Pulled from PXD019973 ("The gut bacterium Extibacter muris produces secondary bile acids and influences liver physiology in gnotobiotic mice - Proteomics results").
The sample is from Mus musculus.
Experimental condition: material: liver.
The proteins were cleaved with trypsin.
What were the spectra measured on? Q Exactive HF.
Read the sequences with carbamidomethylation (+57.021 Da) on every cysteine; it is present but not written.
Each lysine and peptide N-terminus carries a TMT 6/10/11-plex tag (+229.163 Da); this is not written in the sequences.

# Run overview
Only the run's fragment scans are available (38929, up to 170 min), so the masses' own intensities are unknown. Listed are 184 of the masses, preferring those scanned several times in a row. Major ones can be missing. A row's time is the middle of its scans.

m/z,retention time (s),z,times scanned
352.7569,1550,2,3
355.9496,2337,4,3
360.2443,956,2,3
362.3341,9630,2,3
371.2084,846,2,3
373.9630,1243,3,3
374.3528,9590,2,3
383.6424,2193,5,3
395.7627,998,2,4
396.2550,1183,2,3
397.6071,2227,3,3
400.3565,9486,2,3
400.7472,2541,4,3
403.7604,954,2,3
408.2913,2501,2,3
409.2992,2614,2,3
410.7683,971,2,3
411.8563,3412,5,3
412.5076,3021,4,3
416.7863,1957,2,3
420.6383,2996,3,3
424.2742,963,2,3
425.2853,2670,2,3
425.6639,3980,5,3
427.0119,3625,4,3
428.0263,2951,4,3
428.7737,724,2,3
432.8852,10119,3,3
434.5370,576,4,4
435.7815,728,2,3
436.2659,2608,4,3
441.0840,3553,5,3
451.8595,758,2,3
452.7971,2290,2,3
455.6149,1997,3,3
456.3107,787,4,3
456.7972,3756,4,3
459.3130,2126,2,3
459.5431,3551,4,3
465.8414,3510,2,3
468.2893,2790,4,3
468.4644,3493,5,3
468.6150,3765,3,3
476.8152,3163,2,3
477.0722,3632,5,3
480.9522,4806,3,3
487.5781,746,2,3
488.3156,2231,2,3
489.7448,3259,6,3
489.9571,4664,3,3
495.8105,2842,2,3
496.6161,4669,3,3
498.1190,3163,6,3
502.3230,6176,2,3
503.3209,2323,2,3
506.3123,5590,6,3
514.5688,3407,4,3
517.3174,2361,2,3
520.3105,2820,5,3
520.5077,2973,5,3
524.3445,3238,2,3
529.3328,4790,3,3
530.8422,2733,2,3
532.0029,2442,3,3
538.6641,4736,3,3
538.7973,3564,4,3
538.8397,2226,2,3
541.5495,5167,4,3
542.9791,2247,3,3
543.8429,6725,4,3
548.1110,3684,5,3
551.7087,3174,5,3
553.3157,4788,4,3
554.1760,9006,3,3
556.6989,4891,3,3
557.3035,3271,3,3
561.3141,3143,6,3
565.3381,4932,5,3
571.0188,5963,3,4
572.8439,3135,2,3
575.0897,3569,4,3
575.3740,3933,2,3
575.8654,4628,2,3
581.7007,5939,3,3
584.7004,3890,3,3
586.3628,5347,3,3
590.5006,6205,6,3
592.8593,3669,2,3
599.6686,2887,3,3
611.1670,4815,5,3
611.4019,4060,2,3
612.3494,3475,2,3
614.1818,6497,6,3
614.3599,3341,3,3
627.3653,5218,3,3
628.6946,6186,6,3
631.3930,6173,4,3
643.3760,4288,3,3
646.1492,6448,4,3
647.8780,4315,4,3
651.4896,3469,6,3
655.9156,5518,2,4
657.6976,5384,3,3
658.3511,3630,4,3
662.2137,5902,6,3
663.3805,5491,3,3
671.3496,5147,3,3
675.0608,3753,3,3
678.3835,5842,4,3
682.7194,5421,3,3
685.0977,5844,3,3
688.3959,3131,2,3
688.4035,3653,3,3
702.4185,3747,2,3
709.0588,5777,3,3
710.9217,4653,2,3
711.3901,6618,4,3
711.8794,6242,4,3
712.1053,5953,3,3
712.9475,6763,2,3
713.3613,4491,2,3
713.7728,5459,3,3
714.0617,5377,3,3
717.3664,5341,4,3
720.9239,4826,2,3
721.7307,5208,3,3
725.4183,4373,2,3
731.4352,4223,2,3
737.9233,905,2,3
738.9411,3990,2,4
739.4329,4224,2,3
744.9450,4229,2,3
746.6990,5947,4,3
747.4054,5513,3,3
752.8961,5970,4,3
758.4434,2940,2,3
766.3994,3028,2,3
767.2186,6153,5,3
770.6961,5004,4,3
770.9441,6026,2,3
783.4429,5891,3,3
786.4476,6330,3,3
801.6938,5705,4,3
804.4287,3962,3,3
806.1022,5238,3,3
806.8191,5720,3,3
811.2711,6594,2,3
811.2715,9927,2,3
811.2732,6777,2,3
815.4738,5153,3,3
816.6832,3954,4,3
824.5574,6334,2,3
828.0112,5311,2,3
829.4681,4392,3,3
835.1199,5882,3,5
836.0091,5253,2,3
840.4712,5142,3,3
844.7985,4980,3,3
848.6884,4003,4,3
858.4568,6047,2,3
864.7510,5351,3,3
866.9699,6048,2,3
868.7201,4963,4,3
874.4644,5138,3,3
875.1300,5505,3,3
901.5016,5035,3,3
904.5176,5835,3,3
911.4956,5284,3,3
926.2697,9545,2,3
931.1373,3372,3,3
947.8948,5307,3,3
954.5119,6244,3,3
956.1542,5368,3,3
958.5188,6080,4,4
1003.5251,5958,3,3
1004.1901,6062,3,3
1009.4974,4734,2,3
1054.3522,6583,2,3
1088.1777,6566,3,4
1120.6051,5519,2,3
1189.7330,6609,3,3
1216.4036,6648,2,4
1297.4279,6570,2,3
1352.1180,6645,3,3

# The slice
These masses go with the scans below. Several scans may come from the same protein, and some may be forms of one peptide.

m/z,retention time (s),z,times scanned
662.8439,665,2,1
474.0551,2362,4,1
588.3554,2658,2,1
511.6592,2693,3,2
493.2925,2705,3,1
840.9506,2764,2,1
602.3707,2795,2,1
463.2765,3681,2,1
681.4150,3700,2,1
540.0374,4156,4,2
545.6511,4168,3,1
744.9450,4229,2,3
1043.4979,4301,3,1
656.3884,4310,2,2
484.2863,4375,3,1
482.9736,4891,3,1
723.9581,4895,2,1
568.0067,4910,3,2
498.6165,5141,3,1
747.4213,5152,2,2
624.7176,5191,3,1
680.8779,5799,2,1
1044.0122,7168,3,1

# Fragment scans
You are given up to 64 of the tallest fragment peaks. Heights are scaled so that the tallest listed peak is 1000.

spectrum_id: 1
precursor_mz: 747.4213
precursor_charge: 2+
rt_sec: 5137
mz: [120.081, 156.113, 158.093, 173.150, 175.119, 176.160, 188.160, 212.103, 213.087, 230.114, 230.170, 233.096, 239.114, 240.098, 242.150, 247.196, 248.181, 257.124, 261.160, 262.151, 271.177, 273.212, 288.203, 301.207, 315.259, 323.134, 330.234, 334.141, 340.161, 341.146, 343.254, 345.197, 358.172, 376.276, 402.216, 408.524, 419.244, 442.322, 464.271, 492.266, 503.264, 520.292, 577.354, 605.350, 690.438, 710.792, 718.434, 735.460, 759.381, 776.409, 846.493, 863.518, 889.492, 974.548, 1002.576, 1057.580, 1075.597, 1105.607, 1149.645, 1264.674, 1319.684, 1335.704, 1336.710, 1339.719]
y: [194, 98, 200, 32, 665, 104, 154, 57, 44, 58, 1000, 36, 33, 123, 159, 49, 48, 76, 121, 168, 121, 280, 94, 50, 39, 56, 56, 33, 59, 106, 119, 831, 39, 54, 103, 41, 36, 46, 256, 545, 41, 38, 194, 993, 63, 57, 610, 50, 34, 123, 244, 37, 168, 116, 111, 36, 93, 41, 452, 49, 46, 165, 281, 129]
Possible identities:
#1 DFLLQQTMLR 99%
From: Lactoylglutathione lyase (Glo1, Q9CPU0)
Labelled peaks:
120.081,imm F
158.093,y1-NH3+
175.119,y1+
212.103,internal QT-H2O
230.114,internal QT
230.170,cleaved tag
233.096,internal TM
242.150,internal LQ
257.124,internal QQ
261.160,internal FL
271.177,y2-NH3+
288.203,y2+
340.161,internal QQT-H2O
345.197,b1+
358.172,internal QQT
402.216,y3-NH3+
419.244,y3+
464.271,a2+
492.266,b2+
503.264,y4-NH3+
520.292,y4+
577.354,a3+
605.350,b3+
690.438,a4+
718.434,b4+
759.381,y6-NH3+
776.409,y6+
846.493,b5+
889.492,y7+
974.548,b6+
1002.576,y8+
1057.580,b7-H2O+
1075.597,b7+
1149.645,y9+

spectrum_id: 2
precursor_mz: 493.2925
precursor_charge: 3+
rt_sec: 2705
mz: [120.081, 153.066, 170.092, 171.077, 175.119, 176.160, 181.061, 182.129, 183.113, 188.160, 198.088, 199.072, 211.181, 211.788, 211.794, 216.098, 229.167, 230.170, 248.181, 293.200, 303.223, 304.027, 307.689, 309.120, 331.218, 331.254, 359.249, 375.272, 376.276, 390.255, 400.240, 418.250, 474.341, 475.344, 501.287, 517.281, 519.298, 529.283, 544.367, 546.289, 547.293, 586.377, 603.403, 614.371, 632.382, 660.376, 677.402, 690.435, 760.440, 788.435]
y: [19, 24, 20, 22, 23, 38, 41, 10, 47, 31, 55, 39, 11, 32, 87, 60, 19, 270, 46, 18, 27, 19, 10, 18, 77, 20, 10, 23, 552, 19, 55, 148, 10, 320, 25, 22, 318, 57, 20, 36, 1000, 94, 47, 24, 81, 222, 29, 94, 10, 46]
Possible identities:
#1 TSEIQSQVK 99%
From: Apolipoprotein A-II (Apoa2, Q6LD55)
Labelled peaks:
198.088,internal QS-H2O
216.098,internal QS
230.170,cleaved tag
303.223,a1+
331.218,b1+
359.249,y1-NH3+
376.276,y1+
390.255,a2+
400.240,b2-H2O+
418.250,b2+
475.344,y2+
519.298,a3+
529.283,b3-H2O+
547.293,b3+
586.377,y3-NH3+
603.403,y3+
632.382,a4+
660.376,b4+
690.435,y4+
760.440,a5+
788.435,b5+

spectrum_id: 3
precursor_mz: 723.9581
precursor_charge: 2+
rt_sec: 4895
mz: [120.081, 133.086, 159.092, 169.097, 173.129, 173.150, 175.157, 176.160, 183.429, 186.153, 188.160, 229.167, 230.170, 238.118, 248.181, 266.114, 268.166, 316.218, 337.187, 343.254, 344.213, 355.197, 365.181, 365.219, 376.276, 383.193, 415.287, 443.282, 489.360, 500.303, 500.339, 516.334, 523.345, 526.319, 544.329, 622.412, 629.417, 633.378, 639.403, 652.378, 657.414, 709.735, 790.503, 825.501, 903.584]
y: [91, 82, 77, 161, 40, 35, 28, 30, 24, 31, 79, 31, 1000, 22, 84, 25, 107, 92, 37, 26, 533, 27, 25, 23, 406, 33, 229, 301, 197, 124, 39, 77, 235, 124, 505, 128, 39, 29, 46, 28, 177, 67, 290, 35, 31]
Possible identities:
#1 NVTLPAVFK 99%
From: Large ribosomal subunit protein uL4 (Rpl4, Q9D8E6)
Labelled peaks:
120.081,imm F
169.097,internal PA
230.170,cleaved tag
268.166,internal PAV
316.218,a1+
344.213,b1+
376.276,y1+
415.287,a2+
443.282,b2+
516.334,a3+
523.345,y2+
526.319,b3-H2O+
544.329,b3+
622.412,y3+
629.417,a4+
639.403,b4-H2O+
657.414,b4+
790.503,y5+
825.501,b6+
903.584,y6+

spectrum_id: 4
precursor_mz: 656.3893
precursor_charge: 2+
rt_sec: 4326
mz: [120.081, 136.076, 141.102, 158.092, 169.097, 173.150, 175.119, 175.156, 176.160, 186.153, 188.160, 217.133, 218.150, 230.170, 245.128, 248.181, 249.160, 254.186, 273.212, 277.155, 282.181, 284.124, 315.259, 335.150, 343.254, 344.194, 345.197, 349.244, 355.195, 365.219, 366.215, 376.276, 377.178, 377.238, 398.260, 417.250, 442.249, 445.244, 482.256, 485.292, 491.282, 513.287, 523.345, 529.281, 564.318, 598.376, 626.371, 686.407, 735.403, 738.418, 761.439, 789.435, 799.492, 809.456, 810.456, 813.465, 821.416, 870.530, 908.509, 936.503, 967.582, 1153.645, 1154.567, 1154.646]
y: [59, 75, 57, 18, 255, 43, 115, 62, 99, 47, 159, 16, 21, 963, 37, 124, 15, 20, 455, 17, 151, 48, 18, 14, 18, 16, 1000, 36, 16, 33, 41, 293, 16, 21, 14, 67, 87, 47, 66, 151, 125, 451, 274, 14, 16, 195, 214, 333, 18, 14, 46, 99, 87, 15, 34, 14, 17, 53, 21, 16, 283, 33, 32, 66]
Possible identities:
#1 DPAIYFK 99%
From: Calreticulin (Calr, P14211)
Labelled peaks:
120.081,imm F
136.076,imm Y
141.102,internal PA-CO
169.097,internal PA
230.170,cleaved tag
249.160,internal IY-CO
277.155,internal IY
282.181,internal PAI
345.197,b1+
376.276,y1+
442.249,b2+
445.244,internal PAIY
485.292,a3+
513.287,b3+
523.345,y2+
598.376,a4+
626.371,b4+
686.407,y3+
761.439,a5+
789.435,b5+
799.492,y4+
870.530,y5+
908.509,a6+
936.503,b6+
967.582,y6+

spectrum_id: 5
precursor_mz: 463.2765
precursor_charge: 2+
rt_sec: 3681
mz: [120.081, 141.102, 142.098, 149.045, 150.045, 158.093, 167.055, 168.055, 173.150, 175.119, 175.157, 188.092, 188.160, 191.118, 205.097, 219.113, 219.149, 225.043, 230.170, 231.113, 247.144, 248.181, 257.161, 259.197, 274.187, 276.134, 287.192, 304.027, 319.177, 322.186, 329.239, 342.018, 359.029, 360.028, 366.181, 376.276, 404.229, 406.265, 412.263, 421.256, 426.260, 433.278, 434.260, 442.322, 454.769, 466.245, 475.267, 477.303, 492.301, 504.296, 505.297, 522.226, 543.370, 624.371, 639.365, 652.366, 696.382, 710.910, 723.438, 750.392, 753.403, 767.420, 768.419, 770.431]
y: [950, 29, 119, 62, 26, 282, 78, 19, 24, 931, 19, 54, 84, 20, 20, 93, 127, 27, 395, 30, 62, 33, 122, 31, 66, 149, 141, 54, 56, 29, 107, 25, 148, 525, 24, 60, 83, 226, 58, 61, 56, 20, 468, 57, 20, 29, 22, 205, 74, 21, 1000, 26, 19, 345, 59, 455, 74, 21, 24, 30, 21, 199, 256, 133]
Possible identities: none found

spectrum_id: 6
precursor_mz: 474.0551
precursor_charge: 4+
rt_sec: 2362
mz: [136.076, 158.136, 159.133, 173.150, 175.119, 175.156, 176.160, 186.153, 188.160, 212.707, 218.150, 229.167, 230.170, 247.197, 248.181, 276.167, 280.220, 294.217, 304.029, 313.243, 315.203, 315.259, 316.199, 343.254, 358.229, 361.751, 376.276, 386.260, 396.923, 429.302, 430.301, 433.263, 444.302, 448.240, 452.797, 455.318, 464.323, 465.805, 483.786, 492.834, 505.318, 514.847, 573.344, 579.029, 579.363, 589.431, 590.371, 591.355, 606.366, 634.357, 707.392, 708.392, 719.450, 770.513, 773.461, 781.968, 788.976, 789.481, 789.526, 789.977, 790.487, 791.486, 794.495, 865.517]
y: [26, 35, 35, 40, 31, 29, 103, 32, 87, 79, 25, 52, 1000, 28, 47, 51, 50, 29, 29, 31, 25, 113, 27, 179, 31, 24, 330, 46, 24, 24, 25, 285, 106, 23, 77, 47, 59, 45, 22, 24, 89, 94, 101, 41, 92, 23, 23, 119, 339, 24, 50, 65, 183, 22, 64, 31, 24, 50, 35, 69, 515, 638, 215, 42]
Possible identities:
#1 KYDTPKPK 90%
From: Translocon-associated protein subunit beta (Ssr2, Q9CPW5)
Labelled peaks:
136.076,imm Y
230.170,cleaved tag
294.217,b1++
376.276,y1+
433.263,b3++
455.318,y2-H2O+
464.323,y4++
483.786,b4++
514.847,y5++
865.517,b3+

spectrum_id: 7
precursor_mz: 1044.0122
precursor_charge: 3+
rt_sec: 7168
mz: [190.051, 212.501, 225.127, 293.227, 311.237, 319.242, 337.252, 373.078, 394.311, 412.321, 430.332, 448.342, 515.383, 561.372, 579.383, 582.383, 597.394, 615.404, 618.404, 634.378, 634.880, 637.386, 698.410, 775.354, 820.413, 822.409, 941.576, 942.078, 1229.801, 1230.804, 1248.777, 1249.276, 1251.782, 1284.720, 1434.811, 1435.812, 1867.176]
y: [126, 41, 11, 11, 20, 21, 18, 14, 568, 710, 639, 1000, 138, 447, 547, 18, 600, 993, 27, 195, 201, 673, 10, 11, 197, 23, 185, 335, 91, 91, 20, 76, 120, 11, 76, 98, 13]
Possible identities: unidentified

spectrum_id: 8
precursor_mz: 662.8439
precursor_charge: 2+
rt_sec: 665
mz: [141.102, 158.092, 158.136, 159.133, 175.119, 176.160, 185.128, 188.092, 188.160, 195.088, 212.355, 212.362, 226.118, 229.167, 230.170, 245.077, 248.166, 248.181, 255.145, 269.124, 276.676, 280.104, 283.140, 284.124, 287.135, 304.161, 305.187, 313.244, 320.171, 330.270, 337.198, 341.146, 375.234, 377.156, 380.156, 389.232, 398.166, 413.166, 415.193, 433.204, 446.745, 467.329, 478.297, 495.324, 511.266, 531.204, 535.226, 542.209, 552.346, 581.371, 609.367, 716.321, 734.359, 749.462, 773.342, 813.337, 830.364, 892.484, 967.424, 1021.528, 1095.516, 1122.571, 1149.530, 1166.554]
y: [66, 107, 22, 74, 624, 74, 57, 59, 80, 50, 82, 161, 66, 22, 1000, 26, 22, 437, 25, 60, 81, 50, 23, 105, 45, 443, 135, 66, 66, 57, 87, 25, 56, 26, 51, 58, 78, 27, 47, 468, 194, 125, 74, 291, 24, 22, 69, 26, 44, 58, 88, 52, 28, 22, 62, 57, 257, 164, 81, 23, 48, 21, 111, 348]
Possible identities:
#1 HPNSVQEER 85%
From: Nitric oxide synthase 1 (Nos1, Q9Z0J4)
Labelled peaks:
158.092,y1-NH3+
175.119,y1+
230.170,cleaved tag
287.135,y2-NH3+
304.161,y2+
415.193,y3-H2O+
433.204,y3+
446.745,b6++
511.266,b7++
892.484,b6+
1021.528,b7+

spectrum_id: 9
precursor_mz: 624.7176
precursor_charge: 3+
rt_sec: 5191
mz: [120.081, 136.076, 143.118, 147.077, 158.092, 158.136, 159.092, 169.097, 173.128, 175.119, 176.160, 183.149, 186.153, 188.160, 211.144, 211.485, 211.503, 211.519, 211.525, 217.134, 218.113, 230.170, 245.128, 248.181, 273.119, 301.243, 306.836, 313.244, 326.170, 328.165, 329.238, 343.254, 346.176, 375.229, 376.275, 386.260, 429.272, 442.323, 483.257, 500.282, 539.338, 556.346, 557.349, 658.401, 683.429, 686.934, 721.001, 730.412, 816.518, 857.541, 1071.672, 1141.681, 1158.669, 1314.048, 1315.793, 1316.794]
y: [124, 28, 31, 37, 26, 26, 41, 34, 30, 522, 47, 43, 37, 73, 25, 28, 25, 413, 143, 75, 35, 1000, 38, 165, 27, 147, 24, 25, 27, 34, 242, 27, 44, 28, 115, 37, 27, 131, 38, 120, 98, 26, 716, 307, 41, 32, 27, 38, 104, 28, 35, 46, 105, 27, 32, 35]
Possible identities:
#1 VLDPFTIKPLDR 99%
From: Transketolase (Tkt, P40142)
Labelled peaks:
120.081,imm F
158.092,y1-NH3+
175.119,y1+
183.149,internal PL-CO
211.144,internal PL
217.134,internal PF-CO
230.170,cleaved tag
245.128,internal PF
273.119,y2-NH3+
301.243,a1+
326.170,internal LDP
328.165,internal PFT-H2O
329.238,b1+
346.176,internal PFT
429.272,y5++
442.323,b2+
483.257,y4-NH3+
500.282,y4+
539.338,b3-H2O+
557.349,b3+
658.401,y9++
683.429,internal KPLD
686.934,b8++
816.518,internal PFTIK
857.541,y5+
1071.672,y7+
1315.793,y9+
1316.794,y9+ M+1

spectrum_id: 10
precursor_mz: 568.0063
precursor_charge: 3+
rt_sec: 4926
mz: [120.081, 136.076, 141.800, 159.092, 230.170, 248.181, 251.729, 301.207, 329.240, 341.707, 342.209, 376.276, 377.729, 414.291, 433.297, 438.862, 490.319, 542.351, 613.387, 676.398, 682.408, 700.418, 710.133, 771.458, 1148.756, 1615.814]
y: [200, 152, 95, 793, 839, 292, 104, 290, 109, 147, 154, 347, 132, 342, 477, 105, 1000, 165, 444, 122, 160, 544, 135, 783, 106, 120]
Possible identities:
#1 ALQASALAAWGGK 99%
From: Fructose-bisphosphate aldolase B (Aldob, Q91Y97)
Labelled peaks:
159.092,imm W
230.170,cleaved tag
301.207,b1+
376.276,y1+
414.291,b2+
433.297,y2+
490.319,y3+
542.351,b3+
613.387,b4+
676.398,y4+
682.408,b5-H2O+
700.418,b5+
771.458,b6+

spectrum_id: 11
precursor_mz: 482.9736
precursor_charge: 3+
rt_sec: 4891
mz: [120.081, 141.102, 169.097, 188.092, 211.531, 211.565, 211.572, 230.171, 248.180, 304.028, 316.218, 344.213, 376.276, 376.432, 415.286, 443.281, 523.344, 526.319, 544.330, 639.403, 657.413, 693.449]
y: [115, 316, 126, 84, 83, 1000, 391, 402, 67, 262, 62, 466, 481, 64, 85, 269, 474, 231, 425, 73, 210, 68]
Same neutral mass as scan 3, in a different charge state and at about the same time. Recurring here: that scan's b1+, b2+, b3+, b4+, y1+ and y2+.
Possible identities:
#1 NVTLPAVFK 99%
From: Large ribosomal subunit protein uL4 (Rpl4, Q9D8E6)
Labelled peaks:
120.081,imm F
141.102,internal PA-CO
169.097,internal PA
230.171,cleaved tag
316.218,a1+
344.213,b1+
376.276,y1+
415.286,a2+
443.281,b2+
523.344,y2+
526.319,b3-H2O+
544.330,b3+
639.403,b4-H2O+
657.413,b4+
693.449,y4+

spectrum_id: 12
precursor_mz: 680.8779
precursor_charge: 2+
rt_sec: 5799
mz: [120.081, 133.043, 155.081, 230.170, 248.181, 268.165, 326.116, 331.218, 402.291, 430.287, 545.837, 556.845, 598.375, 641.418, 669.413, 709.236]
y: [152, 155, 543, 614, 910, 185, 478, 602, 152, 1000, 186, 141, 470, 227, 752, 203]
Possible identities:
#1 TVPAAVPGICF 99%
From: Fructose-bisphosphate aldolase B (Aldob, Q91Y97)
Labelled peaks:
120.081,imm F
133.043,imm C(cam)
155.081,internal PG
230.170,cleaved tag
268.165,internal VPA
326.116,y2+
331.218,b1+
402.291,a2+
430.287,b2+
598.375,b4+
641.418,a5+
669.413,b5+

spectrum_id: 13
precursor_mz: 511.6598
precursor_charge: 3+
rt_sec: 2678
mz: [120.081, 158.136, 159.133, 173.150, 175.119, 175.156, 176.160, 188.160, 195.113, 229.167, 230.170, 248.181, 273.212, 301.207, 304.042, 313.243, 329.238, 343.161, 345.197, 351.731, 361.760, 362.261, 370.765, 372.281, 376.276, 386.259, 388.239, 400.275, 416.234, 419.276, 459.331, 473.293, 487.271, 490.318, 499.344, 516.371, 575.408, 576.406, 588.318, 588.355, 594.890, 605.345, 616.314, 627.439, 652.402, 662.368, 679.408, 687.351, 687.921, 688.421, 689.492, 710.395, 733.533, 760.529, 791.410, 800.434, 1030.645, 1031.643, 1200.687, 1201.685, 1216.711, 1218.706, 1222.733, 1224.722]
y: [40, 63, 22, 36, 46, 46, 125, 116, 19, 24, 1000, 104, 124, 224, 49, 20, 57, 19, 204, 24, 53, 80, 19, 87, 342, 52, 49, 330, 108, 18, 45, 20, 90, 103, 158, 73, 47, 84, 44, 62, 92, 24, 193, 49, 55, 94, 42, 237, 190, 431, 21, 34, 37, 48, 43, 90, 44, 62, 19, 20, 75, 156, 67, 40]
Possible identities:
#1 DAAEAIKK 99%
From: Isocitrate dehydrogenase [NADP] cytoplasmic (Idh1, O88844)
Labelled peaks:
230.170,cleaved tag
343.161,internal AAEA
345.197,b1+
376.276,y1+
388.239,a2+
416.234,b2+
459.331,y4++
487.271,b3+
588.318,a4+
594.890,y7++
616.314,b4+
687.351,b5+
733.533,y2+
800.434,b6+

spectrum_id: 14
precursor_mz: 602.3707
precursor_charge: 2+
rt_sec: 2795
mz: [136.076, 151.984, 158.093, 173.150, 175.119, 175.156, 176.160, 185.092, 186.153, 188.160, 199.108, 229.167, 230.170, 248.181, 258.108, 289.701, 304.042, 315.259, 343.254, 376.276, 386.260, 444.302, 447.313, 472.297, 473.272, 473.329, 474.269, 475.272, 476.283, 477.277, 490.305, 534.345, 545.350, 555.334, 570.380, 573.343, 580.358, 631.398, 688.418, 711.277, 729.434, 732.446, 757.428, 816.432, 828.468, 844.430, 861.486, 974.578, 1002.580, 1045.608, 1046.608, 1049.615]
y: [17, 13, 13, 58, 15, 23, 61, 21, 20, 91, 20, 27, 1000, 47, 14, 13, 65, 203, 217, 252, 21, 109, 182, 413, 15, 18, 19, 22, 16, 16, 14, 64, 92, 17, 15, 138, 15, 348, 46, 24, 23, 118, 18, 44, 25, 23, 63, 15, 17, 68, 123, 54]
Possible identities:
#1 LETPSAK 99%
From: Long-chain specific acyl-CoA dehydrogenase, mitochondrial (Acadl, P51174)
Labelled peaks:
185.092,internal PS
199.108,internal TP
230.170,cleaved tag
315.259,a1+
343.254,b1+
376.276,y1+
444.302,a2+
447.313,y2+
472.297,b2+
534.345,y3+
545.350,a3+
555.334,b3-H2O+
573.343,b3+
631.398,y4+
729.434,a5+
732.446,y5+
757.428,b5+
828.468,b6+
861.486,y6+

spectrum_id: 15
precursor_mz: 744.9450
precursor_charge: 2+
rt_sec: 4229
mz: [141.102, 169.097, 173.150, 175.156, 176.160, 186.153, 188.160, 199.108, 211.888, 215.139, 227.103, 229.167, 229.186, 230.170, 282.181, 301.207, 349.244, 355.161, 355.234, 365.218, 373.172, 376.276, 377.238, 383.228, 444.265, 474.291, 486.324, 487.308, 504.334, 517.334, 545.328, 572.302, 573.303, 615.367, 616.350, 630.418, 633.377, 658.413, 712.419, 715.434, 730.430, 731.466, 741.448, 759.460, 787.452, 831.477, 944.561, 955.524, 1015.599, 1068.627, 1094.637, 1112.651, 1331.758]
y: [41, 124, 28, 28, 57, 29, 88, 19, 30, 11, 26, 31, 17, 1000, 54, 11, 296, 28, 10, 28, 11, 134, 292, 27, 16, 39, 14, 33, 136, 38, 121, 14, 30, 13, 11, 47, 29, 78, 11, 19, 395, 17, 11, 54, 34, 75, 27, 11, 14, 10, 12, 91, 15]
Possible identities:
#1 FPALTPEQK 99%
From: Fructose-bisphosphate aldolase B (Aldob, Q91Y97)
Labelled peaks:
141.102,internal PA-CO
169.097,internal PA
199.108,internal TP
215.139,internal LT
227.103,internal PE
230.170,cleaved tag
282.181,internal PAL
349.244,a1+
355.161,internal PEQ
376.276,y1+
377.238,b1+
383.228,internal PALT
474.291,b2+
486.324,y2-H2O+
487.308,y2-NH3+
504.334,y2+
517.334,a3+
545.328,b3+
615.367,y3-H2O+
616.350,y3-NH3+
630.418,a4+
633.377,y3+
658.413,b4+
712.419,y4-H2O+
730.430,y4+
731.466,a5+
741.448,b5-H2O+
759.460,b5+
831.477,y5+
944.561,y6+
1015.599,y7+
1094.637,y8-H2O+
1112.651,y8+

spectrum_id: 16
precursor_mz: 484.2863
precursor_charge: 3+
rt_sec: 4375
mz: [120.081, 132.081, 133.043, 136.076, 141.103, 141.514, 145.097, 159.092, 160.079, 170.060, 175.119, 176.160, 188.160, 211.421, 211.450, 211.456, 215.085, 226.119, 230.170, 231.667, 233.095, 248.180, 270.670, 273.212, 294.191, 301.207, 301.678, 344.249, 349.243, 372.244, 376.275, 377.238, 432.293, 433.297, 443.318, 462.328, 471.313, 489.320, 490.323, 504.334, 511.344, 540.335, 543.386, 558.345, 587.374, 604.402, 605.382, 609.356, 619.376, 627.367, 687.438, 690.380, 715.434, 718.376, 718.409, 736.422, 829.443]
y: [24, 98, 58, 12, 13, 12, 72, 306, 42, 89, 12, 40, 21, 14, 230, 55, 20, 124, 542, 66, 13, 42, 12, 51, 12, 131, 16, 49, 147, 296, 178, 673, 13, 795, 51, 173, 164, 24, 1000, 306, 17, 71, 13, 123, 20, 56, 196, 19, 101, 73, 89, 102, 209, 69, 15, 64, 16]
Possible identities:
#1 FIPQMTAGK 99%
From: Long-chain specific acyl-CoA dehydrogenase, mitochondrial (Acadl, P51174)
Labelled peaks:
120.081,imm F
215.085,internal MT-H2O
226.119,internal PQ
230.170,cleaved tag
233.095,internal MT
294.191,y4-H2O++
349.243,a1+
376.275,y1+
377.238,b1+
433.297,y2+
462.328,a2+
490.323,b2+
504.334,y3+
587.374,b3+
605.382,y4+
687.438,a4+
715.434,b4+
718.409,y5-H2O+
736.422,y5+
829.443,b5-NH3+
Probable second peptide in the scan: AAVSCLWGK, 3+, precursor 483.95. Ions: b2+ 372.244, b3+ 471.313, b4+ 558.345, y3+ 619.376, b5+ 718.376

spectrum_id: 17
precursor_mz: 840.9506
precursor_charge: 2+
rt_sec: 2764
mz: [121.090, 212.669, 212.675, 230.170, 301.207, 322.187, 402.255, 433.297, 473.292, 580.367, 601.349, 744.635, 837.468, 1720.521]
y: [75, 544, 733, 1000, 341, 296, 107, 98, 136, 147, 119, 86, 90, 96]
Possible identities:
#1 ATAQQDQEFGK 99%
From: 182 kDa tankyrase-1-binding protein (Tnks1bp1, P58871) (or a close relative)
Labelled peaks:
230.170,cleaved tag
301.207,b1+
402.255,b2+
433.297,y2+
473.292,b3+
580.367,y3+
601.349,b4+
837.468,y5+

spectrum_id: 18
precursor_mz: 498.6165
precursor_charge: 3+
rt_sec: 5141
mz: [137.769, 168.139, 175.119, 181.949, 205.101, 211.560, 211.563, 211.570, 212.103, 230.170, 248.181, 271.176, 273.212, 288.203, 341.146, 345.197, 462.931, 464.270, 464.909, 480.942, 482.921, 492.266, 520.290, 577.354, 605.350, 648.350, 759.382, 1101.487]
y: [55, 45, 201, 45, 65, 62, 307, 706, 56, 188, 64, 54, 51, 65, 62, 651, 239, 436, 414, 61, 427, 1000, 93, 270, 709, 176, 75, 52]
The same neutral mass as scan 1, at another charge and at about the same time. Recurring here: that scan's b1+, b2+, b3+, y1+, y2+ and y4+.
Possible identities:
#1 DFLLQQTMLR 99%
From: Lactoylglutathione lyase (Glo1, Q9CPU0)
Labelled peaks:
175.119,y1+
230.170,cleaved tag
271.176,y2-NH3+
288.203,y2+
345.197,b1+
464.270,a2+
492.266,b2+
520.290,y4+
577.354,a3+
605.350,b3+
648.350,y5+
759.382,y6-NH3+

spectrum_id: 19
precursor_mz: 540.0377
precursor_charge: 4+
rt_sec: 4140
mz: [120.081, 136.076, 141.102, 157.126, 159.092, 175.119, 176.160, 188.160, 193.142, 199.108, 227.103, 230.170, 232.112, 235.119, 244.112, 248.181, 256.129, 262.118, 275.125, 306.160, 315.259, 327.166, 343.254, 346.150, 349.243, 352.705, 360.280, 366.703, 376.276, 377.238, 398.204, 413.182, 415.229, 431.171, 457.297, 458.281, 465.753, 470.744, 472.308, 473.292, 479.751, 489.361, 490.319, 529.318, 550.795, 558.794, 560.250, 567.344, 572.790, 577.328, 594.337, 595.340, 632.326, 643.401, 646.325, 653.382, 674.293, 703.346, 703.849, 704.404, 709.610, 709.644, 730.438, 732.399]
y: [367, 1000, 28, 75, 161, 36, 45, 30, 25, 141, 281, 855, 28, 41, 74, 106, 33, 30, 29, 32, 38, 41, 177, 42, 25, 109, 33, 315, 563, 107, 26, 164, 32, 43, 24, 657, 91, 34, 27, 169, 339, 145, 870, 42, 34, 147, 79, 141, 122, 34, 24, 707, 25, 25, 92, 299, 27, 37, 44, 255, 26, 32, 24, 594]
Possible identities:
#1 LDHHPEWFNVYNK 99%
From: Pterin-4-alpha-carbinolamine dehydratase (Pcbd1, P61458)
Labelled peaks:
120.081,imm F
136.076,imm Y
159.092,imm W
199.108,internal PE-CO
227.103,internal PE
230.170,cleaved tag
235.119,internal HP
262.118,internal FN
275.125,internal HH
315.259,a1+
343.254,b1+
366.703,b4++
376.276,y1+
413.182,internal PEW
415.229,b5++
458.281,b2+
470.744,b6-H2O++
472.308,y2-H2O+
473.292,y2-NH3+
479.751,b6++
490.319,y2+
560.250,internal PEWF
567.344,a3+
572.790,b7++
577.328,b3-H2O+
595.340,b3+
646.325,b8++
653.382,y3+
674.293,internal PEWFN
703.346,b9++
703.849,b9++ M+1
704.404,a4+
732.399,b4+

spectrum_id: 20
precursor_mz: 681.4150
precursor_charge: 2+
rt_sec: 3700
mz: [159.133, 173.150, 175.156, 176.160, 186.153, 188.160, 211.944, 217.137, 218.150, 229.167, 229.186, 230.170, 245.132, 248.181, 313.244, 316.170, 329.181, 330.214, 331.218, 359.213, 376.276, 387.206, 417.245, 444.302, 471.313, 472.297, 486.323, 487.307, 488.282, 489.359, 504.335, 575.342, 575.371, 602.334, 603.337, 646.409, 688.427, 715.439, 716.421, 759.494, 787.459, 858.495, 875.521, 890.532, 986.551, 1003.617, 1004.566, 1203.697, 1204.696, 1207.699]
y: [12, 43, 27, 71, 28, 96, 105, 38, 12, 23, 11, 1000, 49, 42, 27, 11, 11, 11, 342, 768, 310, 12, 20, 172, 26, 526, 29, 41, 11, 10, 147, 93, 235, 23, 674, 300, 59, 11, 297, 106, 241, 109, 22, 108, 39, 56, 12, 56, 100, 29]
Possible identities:
#1 EIMIAAQK 99%
From: Cytochrome c oxidase subunit 5B, mitochondrial (Cox5b, P19536)
Labelled peaks:
217.137,internal IM-CO
230.170,cleaved tag
245.132,internal IM
316.170,internal MIA
331.218,a1+
359.213,b1+
376.276,y1+
387.206,internal MIAA
444.302,a2+
472.297,b2+
486.323,y2-H2O+
487.307,y2-NH3+
504.335,y2+
575.342,a3+
575.371,y3+
603.337,b3+
646.409,y4+
688.427,a4+
716.421,b4+
759.494,y5+
787.459,b5+
858.495,b6+
890.532,y6+
986.551,b7+
1003.617,y7+

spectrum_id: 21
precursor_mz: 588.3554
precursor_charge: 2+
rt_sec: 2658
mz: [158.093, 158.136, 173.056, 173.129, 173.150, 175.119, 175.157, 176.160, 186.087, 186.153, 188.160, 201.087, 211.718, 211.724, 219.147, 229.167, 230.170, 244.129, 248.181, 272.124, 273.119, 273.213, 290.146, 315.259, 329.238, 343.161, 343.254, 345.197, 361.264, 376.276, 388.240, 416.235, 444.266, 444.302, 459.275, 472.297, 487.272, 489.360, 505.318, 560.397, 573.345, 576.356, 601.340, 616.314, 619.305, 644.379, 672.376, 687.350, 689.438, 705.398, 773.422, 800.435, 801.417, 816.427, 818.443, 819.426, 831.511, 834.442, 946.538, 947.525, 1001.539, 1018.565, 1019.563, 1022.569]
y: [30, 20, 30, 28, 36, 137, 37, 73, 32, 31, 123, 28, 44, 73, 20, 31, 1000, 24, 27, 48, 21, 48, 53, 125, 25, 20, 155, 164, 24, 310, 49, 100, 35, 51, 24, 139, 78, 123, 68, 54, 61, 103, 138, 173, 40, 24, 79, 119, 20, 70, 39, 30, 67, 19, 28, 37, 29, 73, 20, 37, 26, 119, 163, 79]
Compared with scan 13, this peptide measures about 357.26 Da lighter. Recurring here: that scan's b1+, b2+, b3+, b4+, b5+, b6+ and y1+.
Possible identities:
#1 DAAEAIK 99%
From: Isocitrate dehydrogenase [NADP] cytoplasmic (Idh1, O88844)
Labelled peaks:
230.170,cleaved tag
272.124,internal AAE
343.161,internal AAEA
345.197,b1+
376.276,y1+
388.240,a2+
416.235,b2+
459.275,a3+
487.272,b3+
489.360,y2+
560.397,y3+
616.314,b4+
687.350,b5+
689.438,y4+
800.435,b6+
831.511,y6+

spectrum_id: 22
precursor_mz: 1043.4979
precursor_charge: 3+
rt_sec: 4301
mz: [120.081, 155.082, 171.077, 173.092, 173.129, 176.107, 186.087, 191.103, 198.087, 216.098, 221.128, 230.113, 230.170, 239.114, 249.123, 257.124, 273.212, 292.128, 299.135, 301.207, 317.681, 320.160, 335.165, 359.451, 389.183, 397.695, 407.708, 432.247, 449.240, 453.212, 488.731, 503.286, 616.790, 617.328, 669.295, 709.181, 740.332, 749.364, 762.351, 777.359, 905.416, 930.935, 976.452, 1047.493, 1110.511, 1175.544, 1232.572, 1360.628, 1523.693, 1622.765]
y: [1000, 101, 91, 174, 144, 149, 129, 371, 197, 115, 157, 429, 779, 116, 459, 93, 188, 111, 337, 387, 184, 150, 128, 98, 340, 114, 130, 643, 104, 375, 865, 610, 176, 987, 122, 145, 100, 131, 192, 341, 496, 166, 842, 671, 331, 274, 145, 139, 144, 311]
Possible identities:
#1 AMANCQAAQGQYVHTGSSGAAATQSLFTA 99%
From: Fructose-bisphosphate aldolase B (Aldob, Q91Y97)
Labelled peaks:
120.081,imm F
173.092,y2-H2O+
186.087,internal AN
191.103,y2+
198.087,internal QS-H2O
216.098,internal QS
221.128,internal FT-CO
230.113,internal TQ
230.170,cleaved tag
239.114,internal HT
249.123,internal FT
257.124,internal AQG
273.212,a1+
292.128,internal QY
301.207,b1+
320.160,y3-H2O+
432.247,b2+
449.240,internal SLFT
503.286,b3+
617.328,b4+
749.364,a5+
777.359,b5+
905.416,b6+
930.935,b15++
976.452,b7+
1047.493,b8+
1110.511,b20++
1175.544,b9+
1232.572,b10+
1360.628,b11+
1523.693,b12+
1622.765,b13+

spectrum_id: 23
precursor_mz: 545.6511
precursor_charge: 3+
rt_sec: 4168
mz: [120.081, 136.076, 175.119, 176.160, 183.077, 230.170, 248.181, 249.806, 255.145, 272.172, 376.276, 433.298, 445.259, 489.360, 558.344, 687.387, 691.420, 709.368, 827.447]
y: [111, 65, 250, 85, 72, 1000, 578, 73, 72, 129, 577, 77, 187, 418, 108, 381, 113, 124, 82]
Possible identities:
#1 NTLEASVSDLK 99%
From: Scaffold attachment factor B2 (Safb2, Q80YR5)
Labelled peaks:
230.170,cleaved tag
376.276,y1+
445.259,b2+
489.360,y2+
558.344,b3+
687.387,b4+
691.420,y4+
827.447,b6-H2O+

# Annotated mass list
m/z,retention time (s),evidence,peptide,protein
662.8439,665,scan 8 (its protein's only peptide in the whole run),HPNSVQEER,Nos1 (rests on one peptide)
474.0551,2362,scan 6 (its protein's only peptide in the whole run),KYDTPKPK,Ssr2 (rests on one peptide)
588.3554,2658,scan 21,DAAEAIK,Idh1
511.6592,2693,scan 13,DAAEAIKK,Idh1
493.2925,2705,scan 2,TSEIQSQVK,Apoa2
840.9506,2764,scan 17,ATAQQDQEFGK,Tnks1bp1 (or a close relative)
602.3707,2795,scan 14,LETPSAK,Acadl
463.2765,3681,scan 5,unlabelled,-
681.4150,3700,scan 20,EIMIAAQK,Cox5b
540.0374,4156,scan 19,LDHHPEWFNVYNK,Pcbd1
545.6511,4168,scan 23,NTLEASVSDLK,Safb2
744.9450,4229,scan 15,FPALTPEQK,Aldob
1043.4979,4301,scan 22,AMANCQAAQGQYVHTGSSGAAATQSLFTA,Aldob
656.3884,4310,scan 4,DPAIYFK,Calr
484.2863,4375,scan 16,FIPQMTAGK,Acadl
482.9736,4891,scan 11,NVTLPAVFK,Rpl4
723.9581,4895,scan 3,NVTLPAVFK,Rpl4
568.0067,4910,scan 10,ALQASALAAWGGK,Aldob
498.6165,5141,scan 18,DFLLQQTMLR,Glo1
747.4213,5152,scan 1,DFLLQQTMLR,Glo1
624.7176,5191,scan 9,VLDPFTIKPLDR,Tkt
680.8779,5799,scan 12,TVPAAVPGICF,Aldob
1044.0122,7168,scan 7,unlabelled,-

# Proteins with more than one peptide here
- Scans 10, 12, 15 and 22: 4 peptides of Fructose-bisphosphate aldolase B (Aldob, Q91Y97). These scans cover residues 5-13, 260-270, 305-317 and 332-360 of its 364 residues.
- Scans 13 and 21: 2 peptides of Isocitrate dehydrogenase [NADP] cytoplasmic (Idh1, O88844). These scans cover residues 59-66 of its 414 residues.
- Scans 14 and 16: 2 peptides of Long-chain specific acyl-CoA dehydrogenase, mitochondrial (Acadl, P51174). These scans cover residues 36-42 and 157-165 of its 430 residues.